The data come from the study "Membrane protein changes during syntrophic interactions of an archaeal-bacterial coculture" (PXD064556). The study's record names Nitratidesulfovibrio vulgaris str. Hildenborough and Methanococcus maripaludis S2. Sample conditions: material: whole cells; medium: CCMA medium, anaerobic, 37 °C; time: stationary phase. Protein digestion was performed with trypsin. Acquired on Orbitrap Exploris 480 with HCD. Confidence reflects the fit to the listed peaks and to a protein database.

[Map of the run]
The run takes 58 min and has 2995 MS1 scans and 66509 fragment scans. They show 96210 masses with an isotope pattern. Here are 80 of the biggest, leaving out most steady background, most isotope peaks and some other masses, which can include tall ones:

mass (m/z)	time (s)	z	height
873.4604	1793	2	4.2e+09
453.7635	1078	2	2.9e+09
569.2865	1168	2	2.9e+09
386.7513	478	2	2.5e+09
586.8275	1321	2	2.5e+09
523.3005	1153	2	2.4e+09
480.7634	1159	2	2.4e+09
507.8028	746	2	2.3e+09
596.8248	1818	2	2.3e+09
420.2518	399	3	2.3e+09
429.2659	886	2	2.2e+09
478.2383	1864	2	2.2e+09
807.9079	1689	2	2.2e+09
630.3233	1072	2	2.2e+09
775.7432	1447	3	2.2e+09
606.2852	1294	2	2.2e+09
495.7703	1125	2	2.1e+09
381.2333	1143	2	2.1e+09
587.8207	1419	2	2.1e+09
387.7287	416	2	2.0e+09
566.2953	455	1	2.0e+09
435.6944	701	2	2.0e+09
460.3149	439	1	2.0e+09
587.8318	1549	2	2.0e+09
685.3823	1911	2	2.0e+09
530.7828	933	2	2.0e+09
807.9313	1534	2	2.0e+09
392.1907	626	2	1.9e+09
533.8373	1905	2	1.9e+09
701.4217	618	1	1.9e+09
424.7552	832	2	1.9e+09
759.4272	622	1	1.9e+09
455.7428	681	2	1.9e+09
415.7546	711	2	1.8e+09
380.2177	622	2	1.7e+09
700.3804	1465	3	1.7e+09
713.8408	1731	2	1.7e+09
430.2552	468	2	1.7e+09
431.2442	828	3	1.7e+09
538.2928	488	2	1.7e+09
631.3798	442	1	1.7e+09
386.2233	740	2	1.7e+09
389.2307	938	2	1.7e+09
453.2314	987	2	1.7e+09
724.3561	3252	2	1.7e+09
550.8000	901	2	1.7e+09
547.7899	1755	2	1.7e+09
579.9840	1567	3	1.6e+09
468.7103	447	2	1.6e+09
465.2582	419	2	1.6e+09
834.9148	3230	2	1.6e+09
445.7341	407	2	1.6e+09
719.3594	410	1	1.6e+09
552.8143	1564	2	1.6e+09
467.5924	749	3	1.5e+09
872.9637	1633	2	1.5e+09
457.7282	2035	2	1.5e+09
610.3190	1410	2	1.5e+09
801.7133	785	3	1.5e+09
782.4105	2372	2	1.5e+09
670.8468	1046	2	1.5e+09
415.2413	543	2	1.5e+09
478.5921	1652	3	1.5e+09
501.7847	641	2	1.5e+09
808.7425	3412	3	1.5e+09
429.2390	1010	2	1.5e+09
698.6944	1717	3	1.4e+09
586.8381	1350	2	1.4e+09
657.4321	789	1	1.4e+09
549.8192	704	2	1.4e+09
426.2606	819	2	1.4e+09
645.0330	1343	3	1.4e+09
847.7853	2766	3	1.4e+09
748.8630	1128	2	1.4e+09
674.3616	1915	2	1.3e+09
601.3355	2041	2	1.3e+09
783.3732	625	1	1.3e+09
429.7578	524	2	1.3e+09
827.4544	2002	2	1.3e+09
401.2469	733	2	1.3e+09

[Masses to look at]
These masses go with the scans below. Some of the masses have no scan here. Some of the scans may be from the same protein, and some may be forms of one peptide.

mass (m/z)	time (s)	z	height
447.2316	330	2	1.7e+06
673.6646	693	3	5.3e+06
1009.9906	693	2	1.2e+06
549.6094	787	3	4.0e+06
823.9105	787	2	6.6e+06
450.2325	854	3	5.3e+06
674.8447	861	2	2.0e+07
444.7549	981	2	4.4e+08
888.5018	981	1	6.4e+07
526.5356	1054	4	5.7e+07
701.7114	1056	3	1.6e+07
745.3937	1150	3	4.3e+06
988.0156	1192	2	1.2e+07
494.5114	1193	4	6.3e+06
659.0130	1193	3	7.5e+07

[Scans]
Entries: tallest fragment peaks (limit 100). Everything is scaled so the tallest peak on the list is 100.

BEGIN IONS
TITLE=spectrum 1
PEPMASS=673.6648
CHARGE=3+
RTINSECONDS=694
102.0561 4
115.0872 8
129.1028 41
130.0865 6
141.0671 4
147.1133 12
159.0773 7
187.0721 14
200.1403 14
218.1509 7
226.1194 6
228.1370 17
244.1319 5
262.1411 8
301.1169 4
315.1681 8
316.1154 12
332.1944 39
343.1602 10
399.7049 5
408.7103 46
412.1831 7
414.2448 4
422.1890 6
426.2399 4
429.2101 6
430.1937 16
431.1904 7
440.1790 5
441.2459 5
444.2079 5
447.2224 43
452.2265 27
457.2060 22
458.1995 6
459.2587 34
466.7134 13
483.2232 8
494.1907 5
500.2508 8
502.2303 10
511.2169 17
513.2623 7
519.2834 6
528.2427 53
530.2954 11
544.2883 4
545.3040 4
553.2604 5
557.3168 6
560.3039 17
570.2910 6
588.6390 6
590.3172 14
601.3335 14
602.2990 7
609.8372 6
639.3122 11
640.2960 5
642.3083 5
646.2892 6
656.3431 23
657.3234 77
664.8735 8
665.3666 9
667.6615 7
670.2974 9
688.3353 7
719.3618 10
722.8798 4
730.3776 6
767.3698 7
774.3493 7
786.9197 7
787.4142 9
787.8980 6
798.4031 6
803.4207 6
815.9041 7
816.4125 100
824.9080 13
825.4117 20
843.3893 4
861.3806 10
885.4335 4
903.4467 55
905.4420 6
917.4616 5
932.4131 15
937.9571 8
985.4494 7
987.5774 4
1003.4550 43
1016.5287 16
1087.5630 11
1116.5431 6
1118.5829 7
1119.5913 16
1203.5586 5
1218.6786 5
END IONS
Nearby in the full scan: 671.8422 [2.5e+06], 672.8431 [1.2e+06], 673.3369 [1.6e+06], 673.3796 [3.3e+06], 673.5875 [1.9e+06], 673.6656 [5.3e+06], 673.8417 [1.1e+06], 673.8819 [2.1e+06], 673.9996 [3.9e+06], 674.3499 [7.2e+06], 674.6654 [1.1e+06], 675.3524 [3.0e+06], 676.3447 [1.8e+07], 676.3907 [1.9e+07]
ID: ADEMKAQSAALSPEAKEDK
Confidence: very strong
From: Outer membrane protein OmpH, putative (DVU_2370, Q729I1, Nitratidesulfovibrio vulgaris)
Ion assignments: 102.0561 imm(E) | 129.1028 y1-H2O | 130.0865 y1-NH3 | 147.1133 y1 | 159.0773 a2 | 187.0721 b2 | 200.1403 KA internal | 244.1319 y2-H2O | 262.1411 y2 | 316.1154 b3 | 399.7049 y7-H2O²⁺ | 408.7103 y7²⁺ | 422.1890 b8-H2O²⁺ | 426.2399 PEAK internal | 431.1904 b8²⁺ | 444.2079 AKED internal | 452.2265 y8²⁺ | 458.1995 b9-NH3²⁺ | 466.7134 b9²⁺ | 500.2508 y9-NH3²⁺ | 502.2303 b10²⁺ | 519.2834 y4 | 544.2883 y10²⁺ | 590.3172 y5 | 642.3083 b13-NH3²⁺ | 646.2892 b6 | 667.6615 precursor-H2O³⁺ | 719.3618 y6 | 774.3493 b7 | 786.9197 y15²⁺ | 787.4142 y15²⁺ 13C | 798.4031 y7-H2O | 816.4125 y7 | 861.3806 b8 | 885.4335 y8-H2O | 903.4467 y8 | 932.4131 b9 | 985.4494 b10-H2O | 1003.4550 b10 | 1016.5287 y9 | 1087.5630 y10 | 1116.5431 b11

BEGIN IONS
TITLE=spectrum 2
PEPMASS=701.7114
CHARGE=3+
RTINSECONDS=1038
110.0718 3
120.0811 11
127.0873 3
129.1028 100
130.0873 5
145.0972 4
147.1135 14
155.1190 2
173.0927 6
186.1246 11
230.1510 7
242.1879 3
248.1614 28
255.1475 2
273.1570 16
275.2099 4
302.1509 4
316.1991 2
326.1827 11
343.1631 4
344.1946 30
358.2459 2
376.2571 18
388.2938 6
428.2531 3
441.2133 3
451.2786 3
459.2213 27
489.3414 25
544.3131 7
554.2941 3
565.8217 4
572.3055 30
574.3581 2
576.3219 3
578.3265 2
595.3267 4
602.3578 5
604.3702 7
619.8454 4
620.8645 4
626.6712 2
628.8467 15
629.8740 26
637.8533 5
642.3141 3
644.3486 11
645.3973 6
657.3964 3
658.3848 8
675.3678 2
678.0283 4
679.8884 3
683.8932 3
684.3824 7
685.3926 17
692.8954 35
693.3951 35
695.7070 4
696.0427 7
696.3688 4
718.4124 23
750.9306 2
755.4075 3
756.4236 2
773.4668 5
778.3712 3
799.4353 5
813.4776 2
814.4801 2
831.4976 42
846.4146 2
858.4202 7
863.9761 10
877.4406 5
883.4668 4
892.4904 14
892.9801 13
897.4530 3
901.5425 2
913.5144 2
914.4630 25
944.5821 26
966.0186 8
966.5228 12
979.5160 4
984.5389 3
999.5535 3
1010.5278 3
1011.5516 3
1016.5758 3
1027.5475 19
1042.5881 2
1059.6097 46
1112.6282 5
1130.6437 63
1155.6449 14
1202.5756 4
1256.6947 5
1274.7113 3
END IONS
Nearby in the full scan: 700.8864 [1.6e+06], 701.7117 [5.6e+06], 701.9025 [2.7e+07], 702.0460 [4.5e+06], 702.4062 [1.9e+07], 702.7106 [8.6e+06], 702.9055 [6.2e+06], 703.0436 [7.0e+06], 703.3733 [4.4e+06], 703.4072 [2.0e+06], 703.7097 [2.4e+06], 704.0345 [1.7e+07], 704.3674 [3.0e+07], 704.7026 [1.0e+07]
ID: ATFGPEKDQLDKQAADLKK
Confidence: strong
From: Outer membrane protein OmpH, putative (DVU_2370, Q729I1, Nitratidesulfovibrio vulgaris)
Ion assignments: 120.0811 imm(F) | 129.1028 y1-H2O | 130.0873 y1-NH3 | 145.0972 a2 | 147.1135 y1 | 173.0927 b2 | 275.2099 y2 | 302.1509 b3-H2O | 388.2938 y3 | 451.2786 y8²⁺ | 574.3581 y5 | 595.3267 y16³⁺ | 644.3486 y17³⁺ | 645.3973 y6 | 678.0283 y18³⁺ | 695.7070 precursor-H2O³⁺ | 696.0427 precursor-NH3³⁺ | 750.9306 y13²⁺ | 756.4236 y7-NH3 | 846.4146 b8 | 858.4202 b16²⁺ | 863.9761 y15²⁺ | 892.4904 y16²⁺ | 901.5425 y8 | 966.0186 y17²⁺ | 966.5228 y17²⁺ 13C | 999.5535 y9-NH3 | 1016.5758 y9 | 1112.6282 y10-NH3 | 1202.5756 b11
Probably mixed in: SGKADILNDIKTK (2+, m/z 701.90): 248.1614 y2 | 273.1570 b3 | 344.1946 b4 | 376.2571 y3 | 459.2213 b5 | 489.3414 y4 | 572.3055 b6 | 604.3702 y5 | 685.3926 b7 | 718.4124 y6 | 799.4353 b8 | 831.4976 y7 | 914.4630 b9 | 944.5821 y8 | 1027.5475 b10 | 1059.6097 y9 | 1130.6437 y10 | 1155.6449 b11 | 1256.6947 b12

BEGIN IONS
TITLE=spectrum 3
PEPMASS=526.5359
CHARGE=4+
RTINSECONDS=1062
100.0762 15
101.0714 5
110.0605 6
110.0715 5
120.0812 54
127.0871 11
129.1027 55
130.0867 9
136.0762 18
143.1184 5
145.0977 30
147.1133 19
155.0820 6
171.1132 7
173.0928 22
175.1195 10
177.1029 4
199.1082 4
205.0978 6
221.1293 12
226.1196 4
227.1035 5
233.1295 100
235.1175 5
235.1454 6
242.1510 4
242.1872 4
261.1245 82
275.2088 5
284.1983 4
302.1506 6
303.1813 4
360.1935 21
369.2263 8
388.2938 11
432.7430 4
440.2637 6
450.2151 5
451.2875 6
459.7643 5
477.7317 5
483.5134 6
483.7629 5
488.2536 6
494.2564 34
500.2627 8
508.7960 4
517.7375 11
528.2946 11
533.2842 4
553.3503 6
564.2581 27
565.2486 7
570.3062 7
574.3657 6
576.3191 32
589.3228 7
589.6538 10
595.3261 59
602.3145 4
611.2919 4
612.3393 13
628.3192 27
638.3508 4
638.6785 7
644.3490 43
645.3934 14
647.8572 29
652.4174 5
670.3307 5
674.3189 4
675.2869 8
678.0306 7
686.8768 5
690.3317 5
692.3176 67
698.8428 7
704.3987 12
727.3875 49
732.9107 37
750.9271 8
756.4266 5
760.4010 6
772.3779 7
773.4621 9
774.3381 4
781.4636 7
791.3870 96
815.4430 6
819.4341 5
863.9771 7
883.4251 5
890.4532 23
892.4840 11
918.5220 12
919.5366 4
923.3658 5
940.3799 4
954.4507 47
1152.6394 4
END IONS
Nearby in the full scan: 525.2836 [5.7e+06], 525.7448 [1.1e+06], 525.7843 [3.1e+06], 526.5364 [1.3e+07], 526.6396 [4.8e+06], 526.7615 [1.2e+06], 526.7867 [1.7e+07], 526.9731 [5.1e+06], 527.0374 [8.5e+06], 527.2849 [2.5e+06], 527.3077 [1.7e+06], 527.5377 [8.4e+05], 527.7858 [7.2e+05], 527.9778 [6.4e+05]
Same neutral mass as scan 2, at another charge and at about the same time. The peaks in common include that scan's y3, y6, y13²⁺, y15²⁺, y16²⁺, y16³⁺, y17³⁺ and y18³⁺.
ID: ATFGPEKDQLDKQAADLKK
Confidence: very strong
From: Outer membrane protein OmpH, putative (DVU_2370, Q729I1, Nitratidesulfovibrio vulgaris)
Ion assignments: 101.0714 imm(Q) | 120.0812 imm(F) | 129.1027 y1-H2O | 130.0867 y1-NH3 | 145.0977 a2 | 147.1133 y1 | 155.0820 b2-H2O | 173.0928 b2 | 275.2088 y2 | 302.1506 b3-H2O | 388.2938 y3 | 483.5134 y17⁴⁺ | 483.7629 y17⁴⁺ 13C | 508.7960 y9²⁺ | 576.3191 y15³⁺ | 595.3261 y16³⁺ | 644.3490 y17³⁺ | 645.3934 y6 | 678.0306 y18³⁺ | 686.8768 y12²⁺ | 750.9271 y13²⁺ | 756.4266 y7-NH3 | 773.4621 y7 | 815.4430 y14²⁺ | 863.9771 y15²⁺ | 892.4840 y16²⁺
Probably mixed in: LGLAAPHHEVLAPPR (3+, m/z 526.64): 171.1132 b2 | 175.1195 y1 | 284.1983 b3 | 369.2263 y3 | 440.2637 y4 | 553.3503 y5 | 652.4174 y6 | 781.4636 y7 | 918.5220 y8 | 1152.6394 y10

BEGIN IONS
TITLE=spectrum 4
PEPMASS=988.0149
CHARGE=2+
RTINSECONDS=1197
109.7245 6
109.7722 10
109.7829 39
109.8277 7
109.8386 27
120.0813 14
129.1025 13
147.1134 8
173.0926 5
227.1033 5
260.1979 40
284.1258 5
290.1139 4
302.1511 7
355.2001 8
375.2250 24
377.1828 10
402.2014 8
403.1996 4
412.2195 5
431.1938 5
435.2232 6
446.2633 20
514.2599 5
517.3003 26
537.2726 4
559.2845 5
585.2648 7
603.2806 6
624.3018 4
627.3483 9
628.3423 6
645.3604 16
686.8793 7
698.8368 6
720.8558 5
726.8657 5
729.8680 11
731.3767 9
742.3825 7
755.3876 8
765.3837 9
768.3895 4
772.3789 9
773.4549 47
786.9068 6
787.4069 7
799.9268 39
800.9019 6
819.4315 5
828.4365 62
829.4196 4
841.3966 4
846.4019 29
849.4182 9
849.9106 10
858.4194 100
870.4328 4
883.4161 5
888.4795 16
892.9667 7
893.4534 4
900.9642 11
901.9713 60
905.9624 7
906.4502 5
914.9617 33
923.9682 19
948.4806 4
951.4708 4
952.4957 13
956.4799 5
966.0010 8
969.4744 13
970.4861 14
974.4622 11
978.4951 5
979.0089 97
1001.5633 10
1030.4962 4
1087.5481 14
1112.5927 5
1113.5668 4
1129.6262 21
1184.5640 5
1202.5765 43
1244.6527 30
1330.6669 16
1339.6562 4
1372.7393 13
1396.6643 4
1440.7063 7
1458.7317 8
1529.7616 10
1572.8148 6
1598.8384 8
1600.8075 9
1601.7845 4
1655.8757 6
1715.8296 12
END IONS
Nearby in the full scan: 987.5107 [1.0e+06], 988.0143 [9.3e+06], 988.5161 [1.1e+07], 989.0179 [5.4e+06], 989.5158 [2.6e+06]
Compared with scan 2, this peptide measures about 128.10 Da lighter. Recurring here: that scan's b2, b8, b11, b16²⁺ and y1. Shifted by that mass: that scan's y3 to 260.1979 (y2 here), y5 to 446.2633 (y4 here), y6 to 517.3003 (y5 here), y8 to 773.4549 (y7 here), y9 to 888.4795 (y8 here).
ID: ATFGPEKDQLDKQAADLK
Confidence: very strong
From: Outer membrane protein OmpH, putative (DVU_2370, Q729I1, Nitratidesulfovibrio vulgaris)
Ion assignments: 120.0813 imm(F) | 129.1025 y1-H2O | 147.1134 y1 | 173.0926 b2 | 227.1033 PE internal | 260.1979 y2 | 284.1258 GPE internal | 302.1511 b3-H2O | 355.2001 PEK internal | 375.2250 y3 | 377.1828 b4 | 403.1996 TFGP internal | 412.2195 GPEK internal | 431.1938 FGPE internal | 446.2633 y4 | 517.3003 y5 | 585.2648 b6-H2O | 603.2806 b6 | 627.3483 y6-H2O | 645.3604 y6 | 686.8793 y12²⁺ | 720.8558 b13-H2O²⁺ | 729.8680 b13²⁺ | 731.3767 b7 | 765.3837 b14²⁺ | 773.4549 y7 | 799.9268 y14²⁺ | 800.9019 b15²⁺ | 819.4315 y15-H2O²⁺ | 828.4365 y15²⁺ | 846.4019 b8 | 849.4182 b16-H2O²⁺ | 849.9106 b16-NH3²⁺ | 858.4194 b16²⁺ | 888.4795 y8 | 892.9667 y16-H2O²⁺ | 893.4534 y16-NH3²⁺ | 901.9713 y16²⁺ | 905.9624 b17-H2O²⁺ | 906.4502 b17-NH3²⁺ | 914.9617 b17²⁺ | 952.4957 y17²⁺ | 974.4622 b9 | 979.0089 precursor-H2O²⁺ | 1001.5633 y9 | 1087.5481 b10 | 1112.5927 y10-NH3 | 1129.6262 y10 | 1184.5640 b11-H2O | 1202.5765 b11 | 1244.6527 y11 | 1330.6669 b12 | 1372.7393 y12 | 1440.7063 b13-H2O | 1458.7317 b13 | 1529.7616 b14 | 1572.8148 a15 | 1598.8384 y14 | 1600.8075 b15 | 1655.8757 y15 | 1715.8296 b16

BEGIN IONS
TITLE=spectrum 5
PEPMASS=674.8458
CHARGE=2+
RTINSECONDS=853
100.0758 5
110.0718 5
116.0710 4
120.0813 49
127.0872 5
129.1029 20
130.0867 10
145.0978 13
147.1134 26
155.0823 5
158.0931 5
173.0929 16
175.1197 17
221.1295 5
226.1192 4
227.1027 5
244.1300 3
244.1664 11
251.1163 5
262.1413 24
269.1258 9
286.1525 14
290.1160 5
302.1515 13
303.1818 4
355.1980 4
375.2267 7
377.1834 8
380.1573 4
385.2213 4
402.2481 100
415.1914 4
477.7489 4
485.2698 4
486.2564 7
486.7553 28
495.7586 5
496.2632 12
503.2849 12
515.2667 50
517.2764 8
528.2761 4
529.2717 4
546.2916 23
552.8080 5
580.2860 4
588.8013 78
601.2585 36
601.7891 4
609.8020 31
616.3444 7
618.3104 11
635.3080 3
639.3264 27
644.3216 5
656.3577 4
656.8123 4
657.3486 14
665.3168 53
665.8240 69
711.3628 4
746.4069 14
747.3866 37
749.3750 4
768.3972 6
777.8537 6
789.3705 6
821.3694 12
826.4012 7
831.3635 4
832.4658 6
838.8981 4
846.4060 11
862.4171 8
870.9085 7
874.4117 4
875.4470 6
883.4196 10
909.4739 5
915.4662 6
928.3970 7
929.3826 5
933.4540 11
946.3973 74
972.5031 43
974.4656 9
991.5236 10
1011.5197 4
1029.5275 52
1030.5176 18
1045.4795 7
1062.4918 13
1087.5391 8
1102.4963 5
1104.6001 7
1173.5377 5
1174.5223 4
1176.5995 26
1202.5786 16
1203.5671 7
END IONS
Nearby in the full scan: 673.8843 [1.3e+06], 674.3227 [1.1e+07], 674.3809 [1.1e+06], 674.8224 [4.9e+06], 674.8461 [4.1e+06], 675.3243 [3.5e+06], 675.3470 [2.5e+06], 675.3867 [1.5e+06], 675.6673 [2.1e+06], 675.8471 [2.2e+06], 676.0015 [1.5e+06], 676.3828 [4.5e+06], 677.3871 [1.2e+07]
Against scan 4, the neutral mass is about 626.34 Da lighter. Shared peaks include scan 4's b2, b4, b8, b9, b10, b11 and y1. Shifted by that mass, divided by the ion's charge: scan 4's b17²⁺ to 601.7891 (b11²⁺ here), y8 to 262.1413 (y2 here), y9 to 375.2267 (y3 here), y10 to 503.2849 (y4 here), y11 to 618.3104 (y5 here).
ID: ATFGPEKDQLDK
Confidence: very strong
From: Outer membrane protein OmpH, putative (DVU_2370, Q729I1, Nitratidesulfovibrio vulgaris)
Ion assignments: 120.0813 imm(F) | 129.1029 y1-H2O | 130.0867 y1-NH3 | 145.0978 a2 | 147.1134 y1 | 155.0823 b2-H2O | 173.0929 b2 | 227.1027 PE internal | 244.1300 y2-H2O | 262.1413 y2 | 302.1515 b3-H2O | 355.1980 PEK internal | 375.2267 y3 | 377.1834 b4 | 415.1914 b8-NH3²⁺ | 477.7489 y8-H2O²⁺ | 485.2698 y4-H2O | 486.2564 y4-NH3 | 486.7553 y8²⁺ | 503.2849 y4 | 515.2667 y9²⁺ | 580.2860 y10-NH3²⁺ | 588.8013 y10²⁺ | 601.7891 b11²⁺ | 618.3104 y5 | 639.3264 y11²⁺ | 746.4069 y6 | 846.4060 b8 | 875.4470 y7 | 972.5031 y8 | 974.4656 b9 | 1011.5197 y9-H2O | 1029.5275 y9 | 1087.5391 b10 | 1176.5995 y10 | 1202.5786 b11
Probably mixed in: EREADMVDVGAR (2+, m/z 674.32): 175.1197 y1 | 286.1525 b2 | 303.1818 y3 | 402.2481 y4 | 517.2764 y5 | 601.2585 b5 | 616.3444 y6 | 747.3866 y7 | 862.4171 y8 | 933.4540 y9 | 946.3973 b8 | 1062.4918 y10 | 1102.4963 b10

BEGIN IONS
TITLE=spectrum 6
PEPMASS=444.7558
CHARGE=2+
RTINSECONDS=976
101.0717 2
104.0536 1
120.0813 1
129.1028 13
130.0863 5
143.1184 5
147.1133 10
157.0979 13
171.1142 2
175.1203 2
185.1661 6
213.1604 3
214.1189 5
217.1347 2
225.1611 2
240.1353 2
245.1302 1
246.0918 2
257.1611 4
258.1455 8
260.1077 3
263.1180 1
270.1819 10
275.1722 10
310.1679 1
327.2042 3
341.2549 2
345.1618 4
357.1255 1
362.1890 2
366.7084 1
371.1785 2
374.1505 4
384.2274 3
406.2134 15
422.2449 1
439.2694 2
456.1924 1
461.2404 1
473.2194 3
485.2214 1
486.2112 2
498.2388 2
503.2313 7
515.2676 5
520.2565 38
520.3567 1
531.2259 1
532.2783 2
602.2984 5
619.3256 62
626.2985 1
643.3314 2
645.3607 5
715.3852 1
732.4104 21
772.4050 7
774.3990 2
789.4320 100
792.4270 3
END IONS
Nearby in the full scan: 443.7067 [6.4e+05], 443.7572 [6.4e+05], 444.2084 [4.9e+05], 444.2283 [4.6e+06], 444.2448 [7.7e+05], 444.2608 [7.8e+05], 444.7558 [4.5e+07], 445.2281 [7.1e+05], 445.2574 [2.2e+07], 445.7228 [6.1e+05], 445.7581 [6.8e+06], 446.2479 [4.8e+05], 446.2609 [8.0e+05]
ID: VGIVNMQK
Confidence: very strong
From: Outer membrane protein OmpH, putative (DVU_2370, Q729I1, Nitratidesulfovibrio vulgaris)
Ion assignments: 101.0717 imm(Q) | 104.0536 imm(M) | 129.1028 a2 | 130.0863 y1-NH3 | 143.1184 GI-CO internal | 147.1133 y1 | 157.0979 b2 | 171.1142 GI internal | 185.1661 IV-CO internal | 213.1604 IV internal | 214.1189 VN internal | 246.0918 NM internal | 257.1611 y2-H2O | 258.1455 y2-NH3 | 260.1077 MQ internal | 270.1819 b3 | 275.1722 y2 | 310.1679 y5²⁺ | 327.2042 IVN internal | 345.1618 VNM internal | 366.7084 y6²⁺ | 374.1505 NMQ internal | 384.2274 GIVN internal | 406.2134 y3 | 473.2194 VNMQ internal | 503.2313 y4-NH3 | 520.2565 y4 | 602.2984 y5-NH3 | 619.3256 y5 | 715.3852 y6-NH3 | 732.4104 y6 | 772.4050 y7-NH3 | 789.4320 y7

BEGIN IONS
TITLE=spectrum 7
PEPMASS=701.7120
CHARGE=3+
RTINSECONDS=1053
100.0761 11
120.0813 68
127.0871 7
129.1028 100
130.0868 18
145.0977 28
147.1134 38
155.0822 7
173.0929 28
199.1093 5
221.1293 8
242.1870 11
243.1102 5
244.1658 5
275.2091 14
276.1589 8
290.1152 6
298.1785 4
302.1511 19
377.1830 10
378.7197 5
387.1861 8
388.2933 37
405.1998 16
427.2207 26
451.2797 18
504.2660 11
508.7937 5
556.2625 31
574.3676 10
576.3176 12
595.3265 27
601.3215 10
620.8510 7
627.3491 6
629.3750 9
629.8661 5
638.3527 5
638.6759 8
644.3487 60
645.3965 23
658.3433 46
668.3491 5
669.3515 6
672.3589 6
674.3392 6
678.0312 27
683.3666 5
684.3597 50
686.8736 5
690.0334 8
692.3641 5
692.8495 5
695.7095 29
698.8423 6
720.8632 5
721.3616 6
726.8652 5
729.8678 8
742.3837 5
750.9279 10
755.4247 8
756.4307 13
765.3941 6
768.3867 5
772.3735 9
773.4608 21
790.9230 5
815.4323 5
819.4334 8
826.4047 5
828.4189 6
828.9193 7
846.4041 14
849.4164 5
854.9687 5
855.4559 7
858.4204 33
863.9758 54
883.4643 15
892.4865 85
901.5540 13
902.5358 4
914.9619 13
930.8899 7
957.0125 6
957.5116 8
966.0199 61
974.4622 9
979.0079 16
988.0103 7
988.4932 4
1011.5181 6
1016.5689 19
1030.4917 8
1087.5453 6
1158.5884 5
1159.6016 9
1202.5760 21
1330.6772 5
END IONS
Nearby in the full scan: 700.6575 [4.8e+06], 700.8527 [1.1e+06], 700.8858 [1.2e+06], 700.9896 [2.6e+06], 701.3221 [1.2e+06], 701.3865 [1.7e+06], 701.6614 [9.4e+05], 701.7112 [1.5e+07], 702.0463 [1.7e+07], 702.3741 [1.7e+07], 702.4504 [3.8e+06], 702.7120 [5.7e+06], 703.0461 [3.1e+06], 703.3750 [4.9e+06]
The same neutral mass as scan 3, at another charge and at about the same time. Recurring here: that scan's y9²⁺, y12²⁺, y13²⁺, y15²⁺, y16²⁺, y16³⁺, y17³⁺ and y18³⁺.
ID: ATFGPEKDQLDKQAADLKK
Confidence: very strong
From: Outer membrane protein OmpH, putative (DVU_2370, Q729I1, Nitratidesulfovibrio vulgaris)
Ion assignments: 120.0813 imm(F) | 129.1028 y1-H2O | 130.0868 y1-NH3 | 145.0977 a2 | 147.1134 y1 | 155.0822 b2-H2O | 173.0929 b2 | 242.1870 LK internal | 275.2091 y2 | 302.1511 b3-H2O | 377.1830 b4 | 378.7197 y7-NH3²⁺ | 388.2933 y3 | 451.2797 y8²⁺ | 508.7937 y9²⁺ | 595.3265 y16³⁺ | 620.8510 y11-NH3²⁺ | 644.3487 y17³⁺ | 645.3965 y6 | 678.0312 y18³⁺ | 686.8736 y12²⁺ | 695.7095 precursor-H2O³⁺ | 720.8632 b13-H2O²⁺ | 721.3616 b13-NH3²⁺ | 729.8678 b13²⁺ | 750.9279 y13²⁺ | 756.4307 y7-NH3 | 765.3941 b14²⁺ | 773.4608 y7 | 846.4041 b8 | 849.4164 b16-H2O²⁺ | 854.9687 y15-H2O²⁺ | 855.4559 y15-NH3²⁺ | 858.4204 b16²⁺ | 863.9758 y15²⁺ | 892.4865 y16²⁺ | 901.5540 y8 | 914.9619 b17²⁺ | 957.0125 y17-H2O²⁺ | 957.5116 y17-NH3²⁺ | 966.0199 y17²⁺ | 974.4622 b9 | 979.0079 b18²⁺ | 1016.5689 y9 | 1087.5453 b10 | 1202.5760 b11 | 1330.6772 b12

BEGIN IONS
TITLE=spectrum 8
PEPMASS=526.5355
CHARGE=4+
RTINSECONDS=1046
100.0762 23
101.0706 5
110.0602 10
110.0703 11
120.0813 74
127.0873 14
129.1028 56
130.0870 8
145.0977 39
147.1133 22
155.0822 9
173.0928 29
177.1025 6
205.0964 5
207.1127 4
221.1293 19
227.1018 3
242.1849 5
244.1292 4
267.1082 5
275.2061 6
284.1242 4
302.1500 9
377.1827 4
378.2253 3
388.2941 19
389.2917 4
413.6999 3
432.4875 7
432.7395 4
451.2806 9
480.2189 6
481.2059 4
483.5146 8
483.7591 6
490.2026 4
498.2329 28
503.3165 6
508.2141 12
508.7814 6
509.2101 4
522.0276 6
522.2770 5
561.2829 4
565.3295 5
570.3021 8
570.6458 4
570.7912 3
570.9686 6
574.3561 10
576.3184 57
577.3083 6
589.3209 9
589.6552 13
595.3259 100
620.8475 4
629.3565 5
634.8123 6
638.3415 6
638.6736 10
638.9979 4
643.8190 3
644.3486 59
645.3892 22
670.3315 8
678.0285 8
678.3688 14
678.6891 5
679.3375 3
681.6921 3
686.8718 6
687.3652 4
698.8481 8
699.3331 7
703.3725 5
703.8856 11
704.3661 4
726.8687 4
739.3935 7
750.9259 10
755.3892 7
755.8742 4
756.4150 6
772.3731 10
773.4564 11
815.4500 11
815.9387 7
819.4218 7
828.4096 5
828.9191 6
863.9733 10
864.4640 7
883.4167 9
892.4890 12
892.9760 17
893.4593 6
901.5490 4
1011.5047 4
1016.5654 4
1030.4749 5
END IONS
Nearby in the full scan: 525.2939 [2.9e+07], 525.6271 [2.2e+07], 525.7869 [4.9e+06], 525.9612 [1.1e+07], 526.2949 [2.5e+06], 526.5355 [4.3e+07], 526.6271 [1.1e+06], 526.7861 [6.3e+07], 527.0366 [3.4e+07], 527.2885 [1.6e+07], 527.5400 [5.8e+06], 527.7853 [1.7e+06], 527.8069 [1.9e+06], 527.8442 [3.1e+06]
Same neutral mass as scan 2, at another charge and at about the same time. The peaks in common include that scan's y8²⁺, y9, y13²⁺, y15²⁺, y16²⁺, y16³⁺, y17³⁺ and y18³⁺.
ID: ATFGPEKDQLDKQAADLKK
Confidence: very strong
From: Outer membrane protein OmpH, putative (DVU_2370, Q729I1, Nitratidesulfovibrio vulgaris)
Ion assignments: 101.0706 imm(Q) | 120.0813 imm(F) | 129.1028 y1-H2O | 130.0870 y1-NH3 | 145.0977 a2 | 147.1133 y1 | 155.0822 b2-H2O | 173.0928 b2 | 177.1025 FG-CO internal | 205.0964 FG internal | 227.1018 PE internal | 242.1849 LK internal | 244.1292 KD internal | 275.2061 y2 | 284.1242 GPE internal | 302.1500 b3-H2O | 377.1827 b4 | 378.2253 y7-H2O²⁺ | 388.2941 y3 | 451.2806 y8²⁺ | 483.5146 y17⁴⁺ | 503.3165 y4 | 508.7814 y9²⁺ | 522.0276 precursor-H2O⁴⁺ | 522.2770 precursor-NH3⁴⁺ | 565.3295 y10²⁺ | 574.3561 y5 | 576.3184 y15³⁺ | 595.3259 y16³⁺ | 620.8475 y11-NH3²⁺ | 629.3565 y11²⁺ | 644.3486 y17³⁺ | 645.3892 y6 | 678.0285 y18³⁺ | 678.3688 y12-NH3²⁺ | 686.8718 y12²⁺ | 750.9259 y13²⁺ | 756.4150 y7-NH3 | 773.4564 y7 | 815.4500 y14²⁺ | 863.9733 y15²⁺ | 892.4890 y16²⁺ | 901.5490 y8 | 1016.5654 y9

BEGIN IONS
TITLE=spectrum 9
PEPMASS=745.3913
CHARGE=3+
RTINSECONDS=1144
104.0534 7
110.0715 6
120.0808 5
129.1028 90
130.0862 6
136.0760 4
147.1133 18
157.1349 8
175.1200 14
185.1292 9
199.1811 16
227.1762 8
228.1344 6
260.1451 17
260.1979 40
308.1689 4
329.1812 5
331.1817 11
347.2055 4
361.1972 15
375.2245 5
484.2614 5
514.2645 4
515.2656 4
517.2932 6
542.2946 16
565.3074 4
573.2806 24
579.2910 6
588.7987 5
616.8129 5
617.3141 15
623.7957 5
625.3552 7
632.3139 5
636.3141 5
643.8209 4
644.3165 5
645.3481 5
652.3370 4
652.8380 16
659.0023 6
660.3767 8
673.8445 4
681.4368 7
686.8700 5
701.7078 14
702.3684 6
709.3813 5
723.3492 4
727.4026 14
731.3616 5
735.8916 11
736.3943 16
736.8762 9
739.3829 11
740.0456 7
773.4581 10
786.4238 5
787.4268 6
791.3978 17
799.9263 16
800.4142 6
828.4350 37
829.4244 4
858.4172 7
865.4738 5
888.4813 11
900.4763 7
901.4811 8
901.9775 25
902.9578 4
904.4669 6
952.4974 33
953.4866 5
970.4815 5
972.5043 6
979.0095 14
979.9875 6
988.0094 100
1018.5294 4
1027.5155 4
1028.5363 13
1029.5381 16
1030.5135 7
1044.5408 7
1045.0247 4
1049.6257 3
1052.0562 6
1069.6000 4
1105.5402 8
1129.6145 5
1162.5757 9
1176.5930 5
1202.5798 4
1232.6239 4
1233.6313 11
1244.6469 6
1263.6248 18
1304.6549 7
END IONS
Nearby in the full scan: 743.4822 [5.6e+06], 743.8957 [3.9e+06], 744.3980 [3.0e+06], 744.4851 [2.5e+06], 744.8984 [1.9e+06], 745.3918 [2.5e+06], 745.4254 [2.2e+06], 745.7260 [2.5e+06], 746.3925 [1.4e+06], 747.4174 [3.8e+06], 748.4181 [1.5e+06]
Relative to scan 4, the neutral mass is about 259.14 Da heavier. Shared peaks include that scan's y8, y10, y11, y12²⁺, y14²⁺, y15²⁺, y16²⁺ and y17²⁺. Moved by the same mass, divided by the ion's charge: that scan's b4 to 636.3141 (b6 here), b8 to 1105.5402 (b10 here), b17²⁺ to 1044.5408 (b19²⁺ here).
ID: MKATFGPEKDQLDKQAADLK
Confidence: very strong
From: Outer membrane protein OmpH, putative (DVU_2370, Q729I1, Nitratidesulfovibrio vulgaris)
Ion assignments: 104.0534 imm(M) | 120.0808 imm(F) | 129.1028 y1-H2O | 130.0862 y1-NH3 | 147.1133 y1 | 260.1451 b2 | 260.1979 y2 | 331.1817 b3 | 375.2245 y3 | 517.2932 y5 | 565.3074 y10²⁺ | 579.2910 b5 | 636.3141 b6 | 645.3481 y6 | 673.8445 b12²⁺ | 686.8700 y12²⁺ | 701.7078 y19³⁺ | 731.3616 b13²⁺ | 739.3829 precursor-H2O³⁺ | 773.4581 y7 | 791.3978 y14-NH3²⁺ | 799.9263 y14²⁺ | 828.4350 y15²⁺ | 888.4813 y8 | 901.9775 y16²⁺ | 952.4974 y17²⁺ | 972.5043 b9-H2O | 979.0095 y18-H2O²⁺ | 988.0094 y18²⁺ | 1044.5408 b19²⁺ | 1052.0562 y19²⁺ | 1105.5402 b10 | 1129.6145 y10 | 1244.6469 y11

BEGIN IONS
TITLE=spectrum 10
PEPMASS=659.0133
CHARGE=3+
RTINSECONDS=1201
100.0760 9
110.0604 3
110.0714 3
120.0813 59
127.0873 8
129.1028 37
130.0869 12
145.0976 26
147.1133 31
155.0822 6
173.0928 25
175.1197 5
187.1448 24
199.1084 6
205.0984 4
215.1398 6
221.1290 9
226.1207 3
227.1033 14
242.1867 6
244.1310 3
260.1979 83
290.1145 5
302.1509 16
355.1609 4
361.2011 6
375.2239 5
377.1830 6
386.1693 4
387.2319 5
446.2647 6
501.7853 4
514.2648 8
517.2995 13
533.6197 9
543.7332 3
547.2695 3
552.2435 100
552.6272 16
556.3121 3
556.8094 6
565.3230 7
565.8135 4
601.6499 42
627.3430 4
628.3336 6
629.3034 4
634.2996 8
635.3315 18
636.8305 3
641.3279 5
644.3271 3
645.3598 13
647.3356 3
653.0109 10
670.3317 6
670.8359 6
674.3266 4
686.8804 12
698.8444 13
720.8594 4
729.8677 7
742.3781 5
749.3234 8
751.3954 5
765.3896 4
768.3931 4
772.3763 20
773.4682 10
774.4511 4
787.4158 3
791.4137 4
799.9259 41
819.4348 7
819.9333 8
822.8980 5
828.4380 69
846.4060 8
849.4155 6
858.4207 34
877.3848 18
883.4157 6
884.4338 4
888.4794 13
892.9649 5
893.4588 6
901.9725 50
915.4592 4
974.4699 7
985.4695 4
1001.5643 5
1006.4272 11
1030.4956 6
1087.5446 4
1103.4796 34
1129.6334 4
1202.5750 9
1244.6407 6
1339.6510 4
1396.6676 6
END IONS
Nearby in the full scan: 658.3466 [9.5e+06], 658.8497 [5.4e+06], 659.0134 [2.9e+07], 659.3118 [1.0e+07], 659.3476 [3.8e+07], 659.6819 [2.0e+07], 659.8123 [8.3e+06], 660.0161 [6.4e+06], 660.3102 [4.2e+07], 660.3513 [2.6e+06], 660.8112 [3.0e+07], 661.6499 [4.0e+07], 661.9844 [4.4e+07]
Same neutral mass as scan 4, in a different charge state and at about the same time. Shared peaks include scan 4's y8, y9, y10, y11, y12²⁺, y14²⁺, y15²⁺ and y16²⁺.
ID: ATFGPEKDQLDKQAADLK
Confidence: very strong
From: Outer membrane protein OmpH, putative (DVU_2370, Q729I1, Nitratidesulfovibrio vulgaris)
Ion assignments: 120.0813 imm(F) | 129.1028 y1-H2O | 130.0869 y1-NH3 | 145.0976 a2 | 147.1133 y1 | 155.0822 b2-H2O | 173.0928 b2 | 199.1084 PE-CO internal | 205.0984 FG internal | 227.1033 PE internal | 242.1867 y2-H2O | 244.1310 KD internal | 260.1979 y2 | 302.1509 b3-H2O | 375.2239 y3 | 377.1830 b4 | 386.1693 QAAD internal | 387.2319 y7²⁺ | 446.2647 y4 | 517.2995 y5 | 552.6272 y15³⁺ | 556.3121 y10-H2O²⁺ | 556.8094 y10-NH3²⁺ | 565.3230 y10²⁺ | 601.6499 y16³⁺ | 627.3430 y6-H2O | 628.3336 y6-NH3 | 635.3315 y17³⁺ | 645.3598 y6 | 653.0109 precursor-H2O³⁺ | 686.8804 y12²⁺ | 720.8594 b13-H2O²⁺ | 729.8677 b13²⁺ | 751.3954 y13²⁺ | 765.3896 b14²⁺ | 791.4137 y14-NH3²⁺ | 799.9259 y14²⁺ | 819.4348 y15-H2O²⁺ | 819.9333 y15-NH3²⁺ | 828.4380 y15²⁺ | 846.4060 b8 | 849.4155 b16-H2O²⁺ | 858.4207 b16²⁺ | 888.4794 y8 | 892.9649 y16-H2O²⁺ | 893.4588 y16-NH3²⁺ | 901.9725 y16²⁺ | 974.4699 b9 | 1001.5643 y9 | 1087.5446 b10 | 1129.6334 y10 | 1202.5750 b11 | 1244.6407 y11
Probably mixed in: TLPEQDSGEWR (2+, m/z 659.31): 175.1197 y1 | 215.1398 b2 | 361.2011 y2 | 634.2996 y5 | 749.3234 y6 | 877.3848 y7 | 1006.4272 y8 | 1103.4796 y9

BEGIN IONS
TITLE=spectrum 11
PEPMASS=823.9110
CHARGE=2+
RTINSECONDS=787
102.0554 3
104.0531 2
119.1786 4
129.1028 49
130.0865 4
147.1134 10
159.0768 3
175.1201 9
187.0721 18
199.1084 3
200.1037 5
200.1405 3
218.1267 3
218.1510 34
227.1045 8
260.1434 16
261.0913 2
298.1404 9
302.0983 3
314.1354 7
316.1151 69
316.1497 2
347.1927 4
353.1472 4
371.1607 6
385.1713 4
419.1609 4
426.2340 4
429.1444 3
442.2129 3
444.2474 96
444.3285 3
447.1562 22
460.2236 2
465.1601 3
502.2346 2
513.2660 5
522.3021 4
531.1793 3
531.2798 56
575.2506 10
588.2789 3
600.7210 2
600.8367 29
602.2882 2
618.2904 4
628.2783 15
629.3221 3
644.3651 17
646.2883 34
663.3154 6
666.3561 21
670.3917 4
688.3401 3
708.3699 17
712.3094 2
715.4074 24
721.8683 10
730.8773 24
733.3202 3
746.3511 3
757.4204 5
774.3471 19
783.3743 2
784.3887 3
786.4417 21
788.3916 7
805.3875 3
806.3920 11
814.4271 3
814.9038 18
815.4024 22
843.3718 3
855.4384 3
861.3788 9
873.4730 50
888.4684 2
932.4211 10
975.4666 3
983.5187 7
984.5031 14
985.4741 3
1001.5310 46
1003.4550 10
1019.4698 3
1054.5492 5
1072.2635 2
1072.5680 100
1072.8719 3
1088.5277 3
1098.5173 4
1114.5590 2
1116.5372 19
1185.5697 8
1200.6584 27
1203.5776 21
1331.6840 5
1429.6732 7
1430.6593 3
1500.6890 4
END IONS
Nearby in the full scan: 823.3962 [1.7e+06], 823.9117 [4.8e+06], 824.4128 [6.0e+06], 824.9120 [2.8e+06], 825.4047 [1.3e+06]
Relative to scan 1, the neutral mass is about 372.17 Da lighter. The peaks in common include scan 1's b6, b7, b8, b9, b10, b10²⁺, b11 and y1. Shifted by that mass: that scan's y5 to 218.1510 (y2 here), y6 to 347.1927 (y3 here), y7 to 444.2474 (y4 here), y8 to 531.2798 (y5 here), y9 to 644.3651 (y6 here).
ID: ADEMKAQSAALSPEAK
Confidence: very strong
From: Outer membrane protein OmpH, putative (DVU_2370, Q729I1, Nitratidesulfovibrio vulgaris)
Ion assignments: 102.0554 imm(E) | 104.0531 imm(M) | 129.1028 y1-H2O | 130.0865 y1-NH3 | 147.1134 y1 | 159.0768 a2 | 187.0721 b2 | 199.1084 PE-CO internal | 200.1037 AQ internal | 200.1405 y2-H2O | 218.1510 y2 | 227.1045 PE internal | 260.1434 MK internal | 261.0913 EM internal | 298.1404 PEA internal | 314.1354 SPE internal | 316.1151 b3 | 347.1927 y3 | 385.1713 SPEA internal | 419.1609 a4 | 426.2340 y4-H2O | 429.1444 b4-H2O | 444.2474 y4 | 447.1562 b4 | 460.2236 EMKA internal | 502.2346 b10²⁺ | 513.2660 y5-H2O | 531.2798 y5 | 575.2506 b5 | 600.8367 y12²⁺ | 602.2882 b12²⁺ | 618.2904 a6 | 628.2783 b6-H2O | 644.3651 y6 | 646.2883 b6 | 666.3561 y13²⁺ | 715.4074 y7 | 721.8683 y14-H2O²⁺ | 730.8773 y14²⁺ | 746.3511 a7 | 774.3471 b7 | 786.4417 y8 | 788.3916 y15²⁺ | 814.9038 precursor-H2O²⁺ | 815.4024 precursor-NH3²⁺ | 843.3718 b8-H2O | 861.3788 b8 | 873.4730 y9 | 932.4211 b9 | 975.4666 a10 | 983.5187 y10-H2O | 984.5031 y10-NH3 | 1001.5310 y10 | 1003.4550 b10 | 1054.5492 y11-H2O | 1072.5680 y11 | 1098.5173 b11-H2O | 1116.5372 b11 | 1185.5697 b12-H2O | 1200.6584 y12 | 1203.5776 b12 | 1429.6732 b14

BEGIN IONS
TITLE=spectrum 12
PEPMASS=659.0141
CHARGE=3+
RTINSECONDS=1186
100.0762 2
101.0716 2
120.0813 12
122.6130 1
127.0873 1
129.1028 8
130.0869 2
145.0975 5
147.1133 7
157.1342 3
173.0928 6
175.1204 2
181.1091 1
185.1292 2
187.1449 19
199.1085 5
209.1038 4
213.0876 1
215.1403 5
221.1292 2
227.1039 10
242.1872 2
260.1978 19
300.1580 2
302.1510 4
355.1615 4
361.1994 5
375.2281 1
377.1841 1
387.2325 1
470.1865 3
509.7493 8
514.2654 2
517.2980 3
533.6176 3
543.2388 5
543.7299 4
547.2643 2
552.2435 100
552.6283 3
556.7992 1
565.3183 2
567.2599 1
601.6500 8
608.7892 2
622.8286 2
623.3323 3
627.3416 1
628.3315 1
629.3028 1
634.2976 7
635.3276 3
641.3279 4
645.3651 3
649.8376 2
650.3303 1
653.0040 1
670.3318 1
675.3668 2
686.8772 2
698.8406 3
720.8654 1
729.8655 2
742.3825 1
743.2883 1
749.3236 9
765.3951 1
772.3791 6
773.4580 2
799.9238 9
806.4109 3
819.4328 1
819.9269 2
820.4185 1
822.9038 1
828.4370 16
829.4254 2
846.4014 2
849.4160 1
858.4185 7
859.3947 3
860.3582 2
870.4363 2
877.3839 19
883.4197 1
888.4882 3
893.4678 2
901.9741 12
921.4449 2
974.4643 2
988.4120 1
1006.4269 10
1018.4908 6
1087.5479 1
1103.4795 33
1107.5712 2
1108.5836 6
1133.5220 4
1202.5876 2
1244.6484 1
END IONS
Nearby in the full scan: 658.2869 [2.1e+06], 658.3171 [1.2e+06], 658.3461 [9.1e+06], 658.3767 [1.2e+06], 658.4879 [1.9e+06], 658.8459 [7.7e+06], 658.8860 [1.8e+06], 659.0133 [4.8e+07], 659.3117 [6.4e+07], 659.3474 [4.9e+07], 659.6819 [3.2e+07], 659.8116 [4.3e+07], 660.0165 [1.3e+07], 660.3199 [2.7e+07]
The same precursor as scan 10 and at about the same time. Recurring here: scan 10's y10²⁺, y11, y12²⁺, y14²⁺, y15²⁺, y15³⁺, y16²⁺ and y16³⁺.
ID: ATFGPEKDQLDKQAADLK
Confidence: very strong
From: Outer membrane protein OmpH, putative (DVU_2370, Q729I1, Nitratidesulfovibrio vulgaris)
Ion assignments: 101.0716 imm(Q) | 120.0813 imm(F) | 129.1028 y1-H2O | 130.0869 y1-NH3 | 145.0975 a2 | 147.1133 y1 | 173.0928 b2 | 242.1872 y2-H2O | 260.1978 y2 | 300.1580 ADL internal | 302.1510 b3-H2O | 375.2281 y3 | 377.1841 b4 | 387.2325 y7²⁺ | 517.2980 y5 | 552.6283 y15³⁺ | 556.7992 y10-NH3²⁺ | 565.3183 y10²⁺ | 601.6500 y16³⁺ | 622.8286 y11²⁺ | 627.3416 y6-H2O | 628.3315 y6-NH3 | 645.3651 y6 | 653.0040 precursor-H2O³⁺ | 686.8772 y12²⁺ | 720.8654 b13-H2O²⁺ | 729.8655 b13²⁺ | 742.3825 y13-H2O²⁺ | 765.3951 b14²⁺ | 773.4580 y7 | 799.9238 y14²⁺ | 819.4328 y15-H2O²⁺ | 819.9269 y15-NH3²⁺ | 828.4370 y15²⁺ | 846.4014 b8 | 849.4160 b16-H2O²⁺ | 858.4185 b16²⁺ | 888.4882 y8 | 893.4678 y16-NH3²⁺ | 901.9741 y16²⁺ | 974.4643 b9 | 1087.5479 b10 | 1202.5876 b11 | 1244.6484 y11
Probably mixed in: TLPEQDSGEWR (2+, m/z 659.31): 175.1204 y1 | 215.1403 b2 | 361.1994 y2 | 547.2643 y4 | 634.2976 y5 | 749.3236 y6 | 877.3839 y7 | 1006.4269 y8 | 1103.4795 y9

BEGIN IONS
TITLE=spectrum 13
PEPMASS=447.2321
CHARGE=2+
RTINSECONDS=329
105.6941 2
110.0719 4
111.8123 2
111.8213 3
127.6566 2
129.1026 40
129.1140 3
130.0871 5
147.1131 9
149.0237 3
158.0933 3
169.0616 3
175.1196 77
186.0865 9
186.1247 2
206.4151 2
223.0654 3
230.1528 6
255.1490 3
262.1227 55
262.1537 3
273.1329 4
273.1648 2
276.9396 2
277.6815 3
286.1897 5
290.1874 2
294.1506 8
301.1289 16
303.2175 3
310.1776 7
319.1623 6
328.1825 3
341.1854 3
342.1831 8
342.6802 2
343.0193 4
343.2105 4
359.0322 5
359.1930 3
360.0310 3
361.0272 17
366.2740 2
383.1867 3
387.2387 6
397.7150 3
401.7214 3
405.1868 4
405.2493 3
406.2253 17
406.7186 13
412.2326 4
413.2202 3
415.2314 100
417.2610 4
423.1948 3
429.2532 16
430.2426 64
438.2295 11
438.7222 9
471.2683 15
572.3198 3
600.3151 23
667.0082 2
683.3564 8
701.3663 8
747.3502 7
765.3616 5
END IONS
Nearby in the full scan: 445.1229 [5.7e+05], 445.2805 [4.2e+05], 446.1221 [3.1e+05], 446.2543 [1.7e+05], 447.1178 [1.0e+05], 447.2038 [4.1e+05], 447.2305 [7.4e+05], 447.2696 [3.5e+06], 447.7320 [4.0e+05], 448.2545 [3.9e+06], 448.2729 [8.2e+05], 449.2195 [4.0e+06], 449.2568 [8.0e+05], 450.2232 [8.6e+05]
ID: KRADEM(+15.99)K
Confidence: strong
From: Outer membrane protein OmpH, putative (DVU_2370, Q729I1, Nitratidesulfovibrio vulgaris)
Ion assignments: 129.1026 y1-H2O | 129.1140 imm(R) | 130.0871 y1-NH3 | 147.1131 y1 | 230.1528 y2-CH4SO | 294.1506 y2 | 359.1930 y3-CH4SO | 383.1867 y6²⁺ | 405.1868 y3-H2O | 415.2314 precursor-CH4SO²⁺ | 423.1948 y3 | 438.2295 precursor-H2O²⁺ | 438.7222 precursor-NH3²⁺ | 471.2683 b4 | 572.3198 a5 | 600.3151 b5 | 683.3564 b6-CH4SO | 701.3663 y6-CH4SO | 747.3502 b6 | 765.3616 y6

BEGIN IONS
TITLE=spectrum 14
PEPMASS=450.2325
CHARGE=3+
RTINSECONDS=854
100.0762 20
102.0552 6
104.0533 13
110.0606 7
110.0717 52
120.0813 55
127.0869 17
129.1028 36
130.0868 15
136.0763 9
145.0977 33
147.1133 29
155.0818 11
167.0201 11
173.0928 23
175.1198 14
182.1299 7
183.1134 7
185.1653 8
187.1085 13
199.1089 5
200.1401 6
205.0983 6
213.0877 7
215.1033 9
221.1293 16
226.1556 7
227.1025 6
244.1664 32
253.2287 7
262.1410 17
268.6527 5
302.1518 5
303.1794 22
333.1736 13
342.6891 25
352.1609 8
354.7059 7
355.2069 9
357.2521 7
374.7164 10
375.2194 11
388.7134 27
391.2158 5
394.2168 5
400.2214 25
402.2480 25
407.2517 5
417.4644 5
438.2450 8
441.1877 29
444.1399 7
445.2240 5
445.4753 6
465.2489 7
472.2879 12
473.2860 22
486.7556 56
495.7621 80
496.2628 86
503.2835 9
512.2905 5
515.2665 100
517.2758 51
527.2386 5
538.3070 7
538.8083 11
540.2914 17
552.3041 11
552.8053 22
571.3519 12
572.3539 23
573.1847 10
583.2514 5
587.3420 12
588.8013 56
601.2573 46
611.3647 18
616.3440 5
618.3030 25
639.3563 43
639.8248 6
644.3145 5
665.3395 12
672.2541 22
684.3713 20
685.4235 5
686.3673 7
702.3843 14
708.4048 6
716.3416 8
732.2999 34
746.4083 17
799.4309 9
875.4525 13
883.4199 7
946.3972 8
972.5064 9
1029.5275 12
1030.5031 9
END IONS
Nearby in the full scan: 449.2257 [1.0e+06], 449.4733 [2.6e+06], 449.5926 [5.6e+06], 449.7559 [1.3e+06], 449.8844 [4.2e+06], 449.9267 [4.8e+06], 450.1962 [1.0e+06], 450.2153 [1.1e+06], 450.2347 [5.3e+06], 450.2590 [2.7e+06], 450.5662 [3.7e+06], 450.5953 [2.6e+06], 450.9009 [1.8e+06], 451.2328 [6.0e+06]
Same neutral mass as scan 5, in a different charge state and at about the same time. Recurring here: scan 5's y4, y6, y7, y8, y8²⁺, y9, y9²⁺ and y10²⁺.
ID: ATFGPEKDQLDK
Confidence: very strong
From: Outer membrane protein OmpH, putative (DVU_2370, Q729I1, Nitratidesulfovibrio vulgaris)
Ion assignments: 102.0552 imm(E) | 120.0813 imm(F) | 129.1028 y1-H2O | 130.0868 y1-NH3 | 145.0977 a2 | 147.1133 y1 | 155.0818 b2-H2O | 173.0928 b2 | 262.1410 y2 | 302.1518 b3-H2O | 486.7556 y8²⁺ | 503.2835 y4 | 515.2665 y9²⁺ | 588.8013 y10²⁺ | 746.4083 y6 | 875.4525 y7 | 972.5064 y8 | 1029.5275 y9
Probably mixed in: EREADMVDVGAR (3+, m/z 449.88): 175.1198 y1 | 303.1794 y3 | 402.2480 y4 | 517.2758 y5 | 601.2573 b5 | 616.3440 y6 | 732.2999 b6 | 946.3972 b8

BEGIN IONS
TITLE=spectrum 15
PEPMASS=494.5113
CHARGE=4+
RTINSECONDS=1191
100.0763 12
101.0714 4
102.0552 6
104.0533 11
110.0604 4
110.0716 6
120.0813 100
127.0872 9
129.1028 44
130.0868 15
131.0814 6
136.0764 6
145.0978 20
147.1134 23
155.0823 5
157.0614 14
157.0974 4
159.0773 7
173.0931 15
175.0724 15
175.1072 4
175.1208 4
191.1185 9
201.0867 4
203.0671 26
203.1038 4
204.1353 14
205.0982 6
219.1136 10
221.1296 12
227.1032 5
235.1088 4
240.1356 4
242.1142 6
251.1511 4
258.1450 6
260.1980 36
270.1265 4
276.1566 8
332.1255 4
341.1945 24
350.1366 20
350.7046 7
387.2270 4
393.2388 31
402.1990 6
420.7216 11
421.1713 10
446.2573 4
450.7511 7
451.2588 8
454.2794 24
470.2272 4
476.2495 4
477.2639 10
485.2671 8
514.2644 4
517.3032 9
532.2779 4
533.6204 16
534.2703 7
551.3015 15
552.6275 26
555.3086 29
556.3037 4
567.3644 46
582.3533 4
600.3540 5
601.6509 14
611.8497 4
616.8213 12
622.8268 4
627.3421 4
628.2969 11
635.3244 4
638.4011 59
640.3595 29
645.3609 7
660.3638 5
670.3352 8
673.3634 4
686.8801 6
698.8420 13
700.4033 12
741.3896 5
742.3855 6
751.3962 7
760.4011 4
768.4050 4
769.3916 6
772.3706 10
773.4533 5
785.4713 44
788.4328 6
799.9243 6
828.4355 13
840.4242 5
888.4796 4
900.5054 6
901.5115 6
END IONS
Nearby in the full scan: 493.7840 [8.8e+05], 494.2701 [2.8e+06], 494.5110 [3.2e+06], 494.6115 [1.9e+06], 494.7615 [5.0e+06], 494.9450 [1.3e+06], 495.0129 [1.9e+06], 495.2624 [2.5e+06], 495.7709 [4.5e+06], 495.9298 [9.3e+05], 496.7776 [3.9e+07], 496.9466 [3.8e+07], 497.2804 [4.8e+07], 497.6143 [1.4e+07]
The same neutral mass as scan 4, at another charge and at about the same time. The peaks in common include scan 4's y4, y5, y6, y7, y8, y12²⁺, y14²⁺ and y15²⁺.
ID: ATFGPEKDQLDKQAADLK
Confidence: very strong
From: Outer membrane protein OmpH, putative (DVU_2370, Q729I1, Nitratidesulfovibrio vulgaris)
Ion assignments: 101.0714 imm(Q) | 102.0552 imm(E) | 120.0813 imm(F) | 129.1028 y1-H2O | 130.0868 y1-NH3 | 145.0978 a2 | 147.1134 y1 | 155.0823 b2-H2O | 173.0931 b2 | 260.1980 y2 | 387.2270 y7²⁺ | 446.2573 y4 | 470.2272 PEKD internal | 517.3032 y5 | 533.6204 y14³⁺ | 534.2703 b15³⁺ | 552.6275 y15³⁺ | 556.3037 y10-H2O²⁺ | 601.6509 y16³⁺ | 622.8268 y11²⁺ | 627.3421 y6-H2O | 635.3244 y17³⁺ | 645.3609 y6 | 686.8801 y12²⁺ | 742.3855 y13-H2O²⁺ | 751.3962 y13²⁺ | 773.4533 y7 | 799.9243 y14²⁺ | 828.4355 y15²⁺ | 888.4796 y8

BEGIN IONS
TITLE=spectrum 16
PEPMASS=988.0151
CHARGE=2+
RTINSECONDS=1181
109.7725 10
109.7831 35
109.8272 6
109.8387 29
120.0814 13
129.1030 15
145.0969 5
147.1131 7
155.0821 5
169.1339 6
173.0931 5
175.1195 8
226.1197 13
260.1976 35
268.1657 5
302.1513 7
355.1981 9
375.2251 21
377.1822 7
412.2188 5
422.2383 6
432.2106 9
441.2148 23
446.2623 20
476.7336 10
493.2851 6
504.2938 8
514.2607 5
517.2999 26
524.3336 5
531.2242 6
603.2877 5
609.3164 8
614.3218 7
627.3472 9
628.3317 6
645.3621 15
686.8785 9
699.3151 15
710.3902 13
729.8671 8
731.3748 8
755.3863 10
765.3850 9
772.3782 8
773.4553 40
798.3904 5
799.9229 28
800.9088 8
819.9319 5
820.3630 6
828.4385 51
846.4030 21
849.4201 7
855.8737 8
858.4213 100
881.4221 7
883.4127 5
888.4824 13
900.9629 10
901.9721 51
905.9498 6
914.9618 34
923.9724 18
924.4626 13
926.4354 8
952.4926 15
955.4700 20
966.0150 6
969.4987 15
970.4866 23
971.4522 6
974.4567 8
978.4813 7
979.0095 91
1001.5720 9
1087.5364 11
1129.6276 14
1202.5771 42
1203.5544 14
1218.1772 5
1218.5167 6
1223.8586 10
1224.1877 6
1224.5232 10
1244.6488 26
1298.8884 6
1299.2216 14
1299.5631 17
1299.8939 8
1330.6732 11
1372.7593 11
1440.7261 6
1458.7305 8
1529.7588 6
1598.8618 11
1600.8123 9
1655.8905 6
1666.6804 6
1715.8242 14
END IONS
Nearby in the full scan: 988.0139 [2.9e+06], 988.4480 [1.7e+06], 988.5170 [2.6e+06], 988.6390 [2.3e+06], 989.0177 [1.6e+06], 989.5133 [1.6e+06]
The same precursor as scan 4 and at about the same time. Shared peaks include scan 4's y12, y12²⁺, y14, y14²⁺, y15, y15²⁺, y16²⁺ and y17²⁺.
ID: ATFGPEKDQLDKQAADLK
Confidence: very strong
From: Outer membrane protein OmpH, putative (DVU_2370, Q729I1, Nitratidesulfovibrio vulgaris)
Ion assignments: 120.0814 imm(F) | 129.1030 y1-H2O | 145.0969 a2 | 147.1131 y1 | 155.0821 b2-H2O | 173.0931 b2 | 260.1976 y2 | 302.1513 b3-H2O | 355.1981 PEK internal | 375.2251 y3 | 377.1822 b4 | 412.2188 GPEK internal | 446.2623 y4 | 517.2999 y5 | 603.2877 b6 | 614.3218 y11-NH3²⁺ | 627.3472 y6-H2O | 628.3317 y6-NH3 | 645.3621 y6 | 686.8785 y12²⁺ | 729.8671 b13²⁺ | 731.3748 b7 | 765.3850 b14²⁺ | 773.4553 y7 | 799.9229 y14²⁺ | 800.9088 b15²⁺ | 819.9319 y15-NH3²⁺ | 828.4385 y15²⁺ | 846.4030 b8 | 849.4201 b16-H2O²⁺ | 858.4213 b16²⁺ | 888.4824 y8 | 901.9721 y16²⁺ | 905.9498 b17-H2O²⁺ | 914.9618 b17²⁺ | 952.4926 y17²⁺ | 974.4567 b9 | 979.0095 precursor-H2O²⁺ | 1001.5720 y9 | 1087.5364 b10 | 1129.6276 y10 | 1202.5771 b11 | 1244.6488 y11 | 1330.6732 b12 | 1372.7593 y12 | 1440.7261 b13-H2O | 1458.7305 b13 | 1529.7588 b14 | 1598.8618 y14 | 1600.8123 b15 | 1655.8905 y15 | 1715.8242 b16

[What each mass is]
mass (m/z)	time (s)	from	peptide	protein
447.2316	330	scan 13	KRADEM(+15.99)K	Outer membrane protein OmpH, putative (Q729I1)
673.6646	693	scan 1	ADEMKAQSAALSPEAKEDK	Outer membrane protein OmpH, putative (Q729I1)
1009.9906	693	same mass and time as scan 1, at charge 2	ADEMKAQSAALSPEAKEDK	Outer membrane protein OmpH, putative (Q729I1)
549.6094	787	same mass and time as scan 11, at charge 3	ADEMKAQSAALSPEAK	Outer membrane protein OmpH, putative (Q729I1)
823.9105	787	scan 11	ADEMKAQSAALSPEAK	Outer membrane protein OmpH, putative (Q729I1)
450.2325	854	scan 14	ATFGPEKDQLDK	Outer membrane protein OmpH, putative (Q729I1)
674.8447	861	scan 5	ATFGPEKDQLDK	Outer membrane protein OmpH, putative (Q729I1)
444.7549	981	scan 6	VGIVNMQK	Outer membrane protein OmpH, putative (Q729I1)
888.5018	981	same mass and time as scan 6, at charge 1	VGIVNMQK	Outer membrane protein OmpH, putative (Q729I1)
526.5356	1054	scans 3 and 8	ATFGPEKDQLDKQAADLKK	Outer membrane protein OmpH, putative (Q729I1)
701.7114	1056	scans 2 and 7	ATFGPEKDQLDKQAADLKK	Outer membrane protein OmpH, putative (Q729I1)
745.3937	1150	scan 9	MKATFGPEKDQLDKQAADLK	Outer membrane protein OmpH, putative (Q729I1)
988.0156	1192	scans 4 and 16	ATFGPEKDQLDKQAADLK	Outer membrane protein OmpH, putative (Q729I1)
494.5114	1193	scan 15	ATFGPEKDQLDKQAADLK	Outer membrane protein OmpH, putative (Q729I1)
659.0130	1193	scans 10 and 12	ATFGPEKDQLDKQAADLK	Outer membrane protein OmpH, putative (Q729I1)

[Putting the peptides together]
- Scans 1, 2, 3, 4, 5, 6, 7, 8, 9, 10, 11, 12, 13, 14, 15 and 16: 8 peptides of Outer membrane protein OmpH, putative (DVU_2370, Q729I1, Nitratidesulfovibrio vulgaris). These scans cover residues 26-33 and 48-88 of its 175 residues.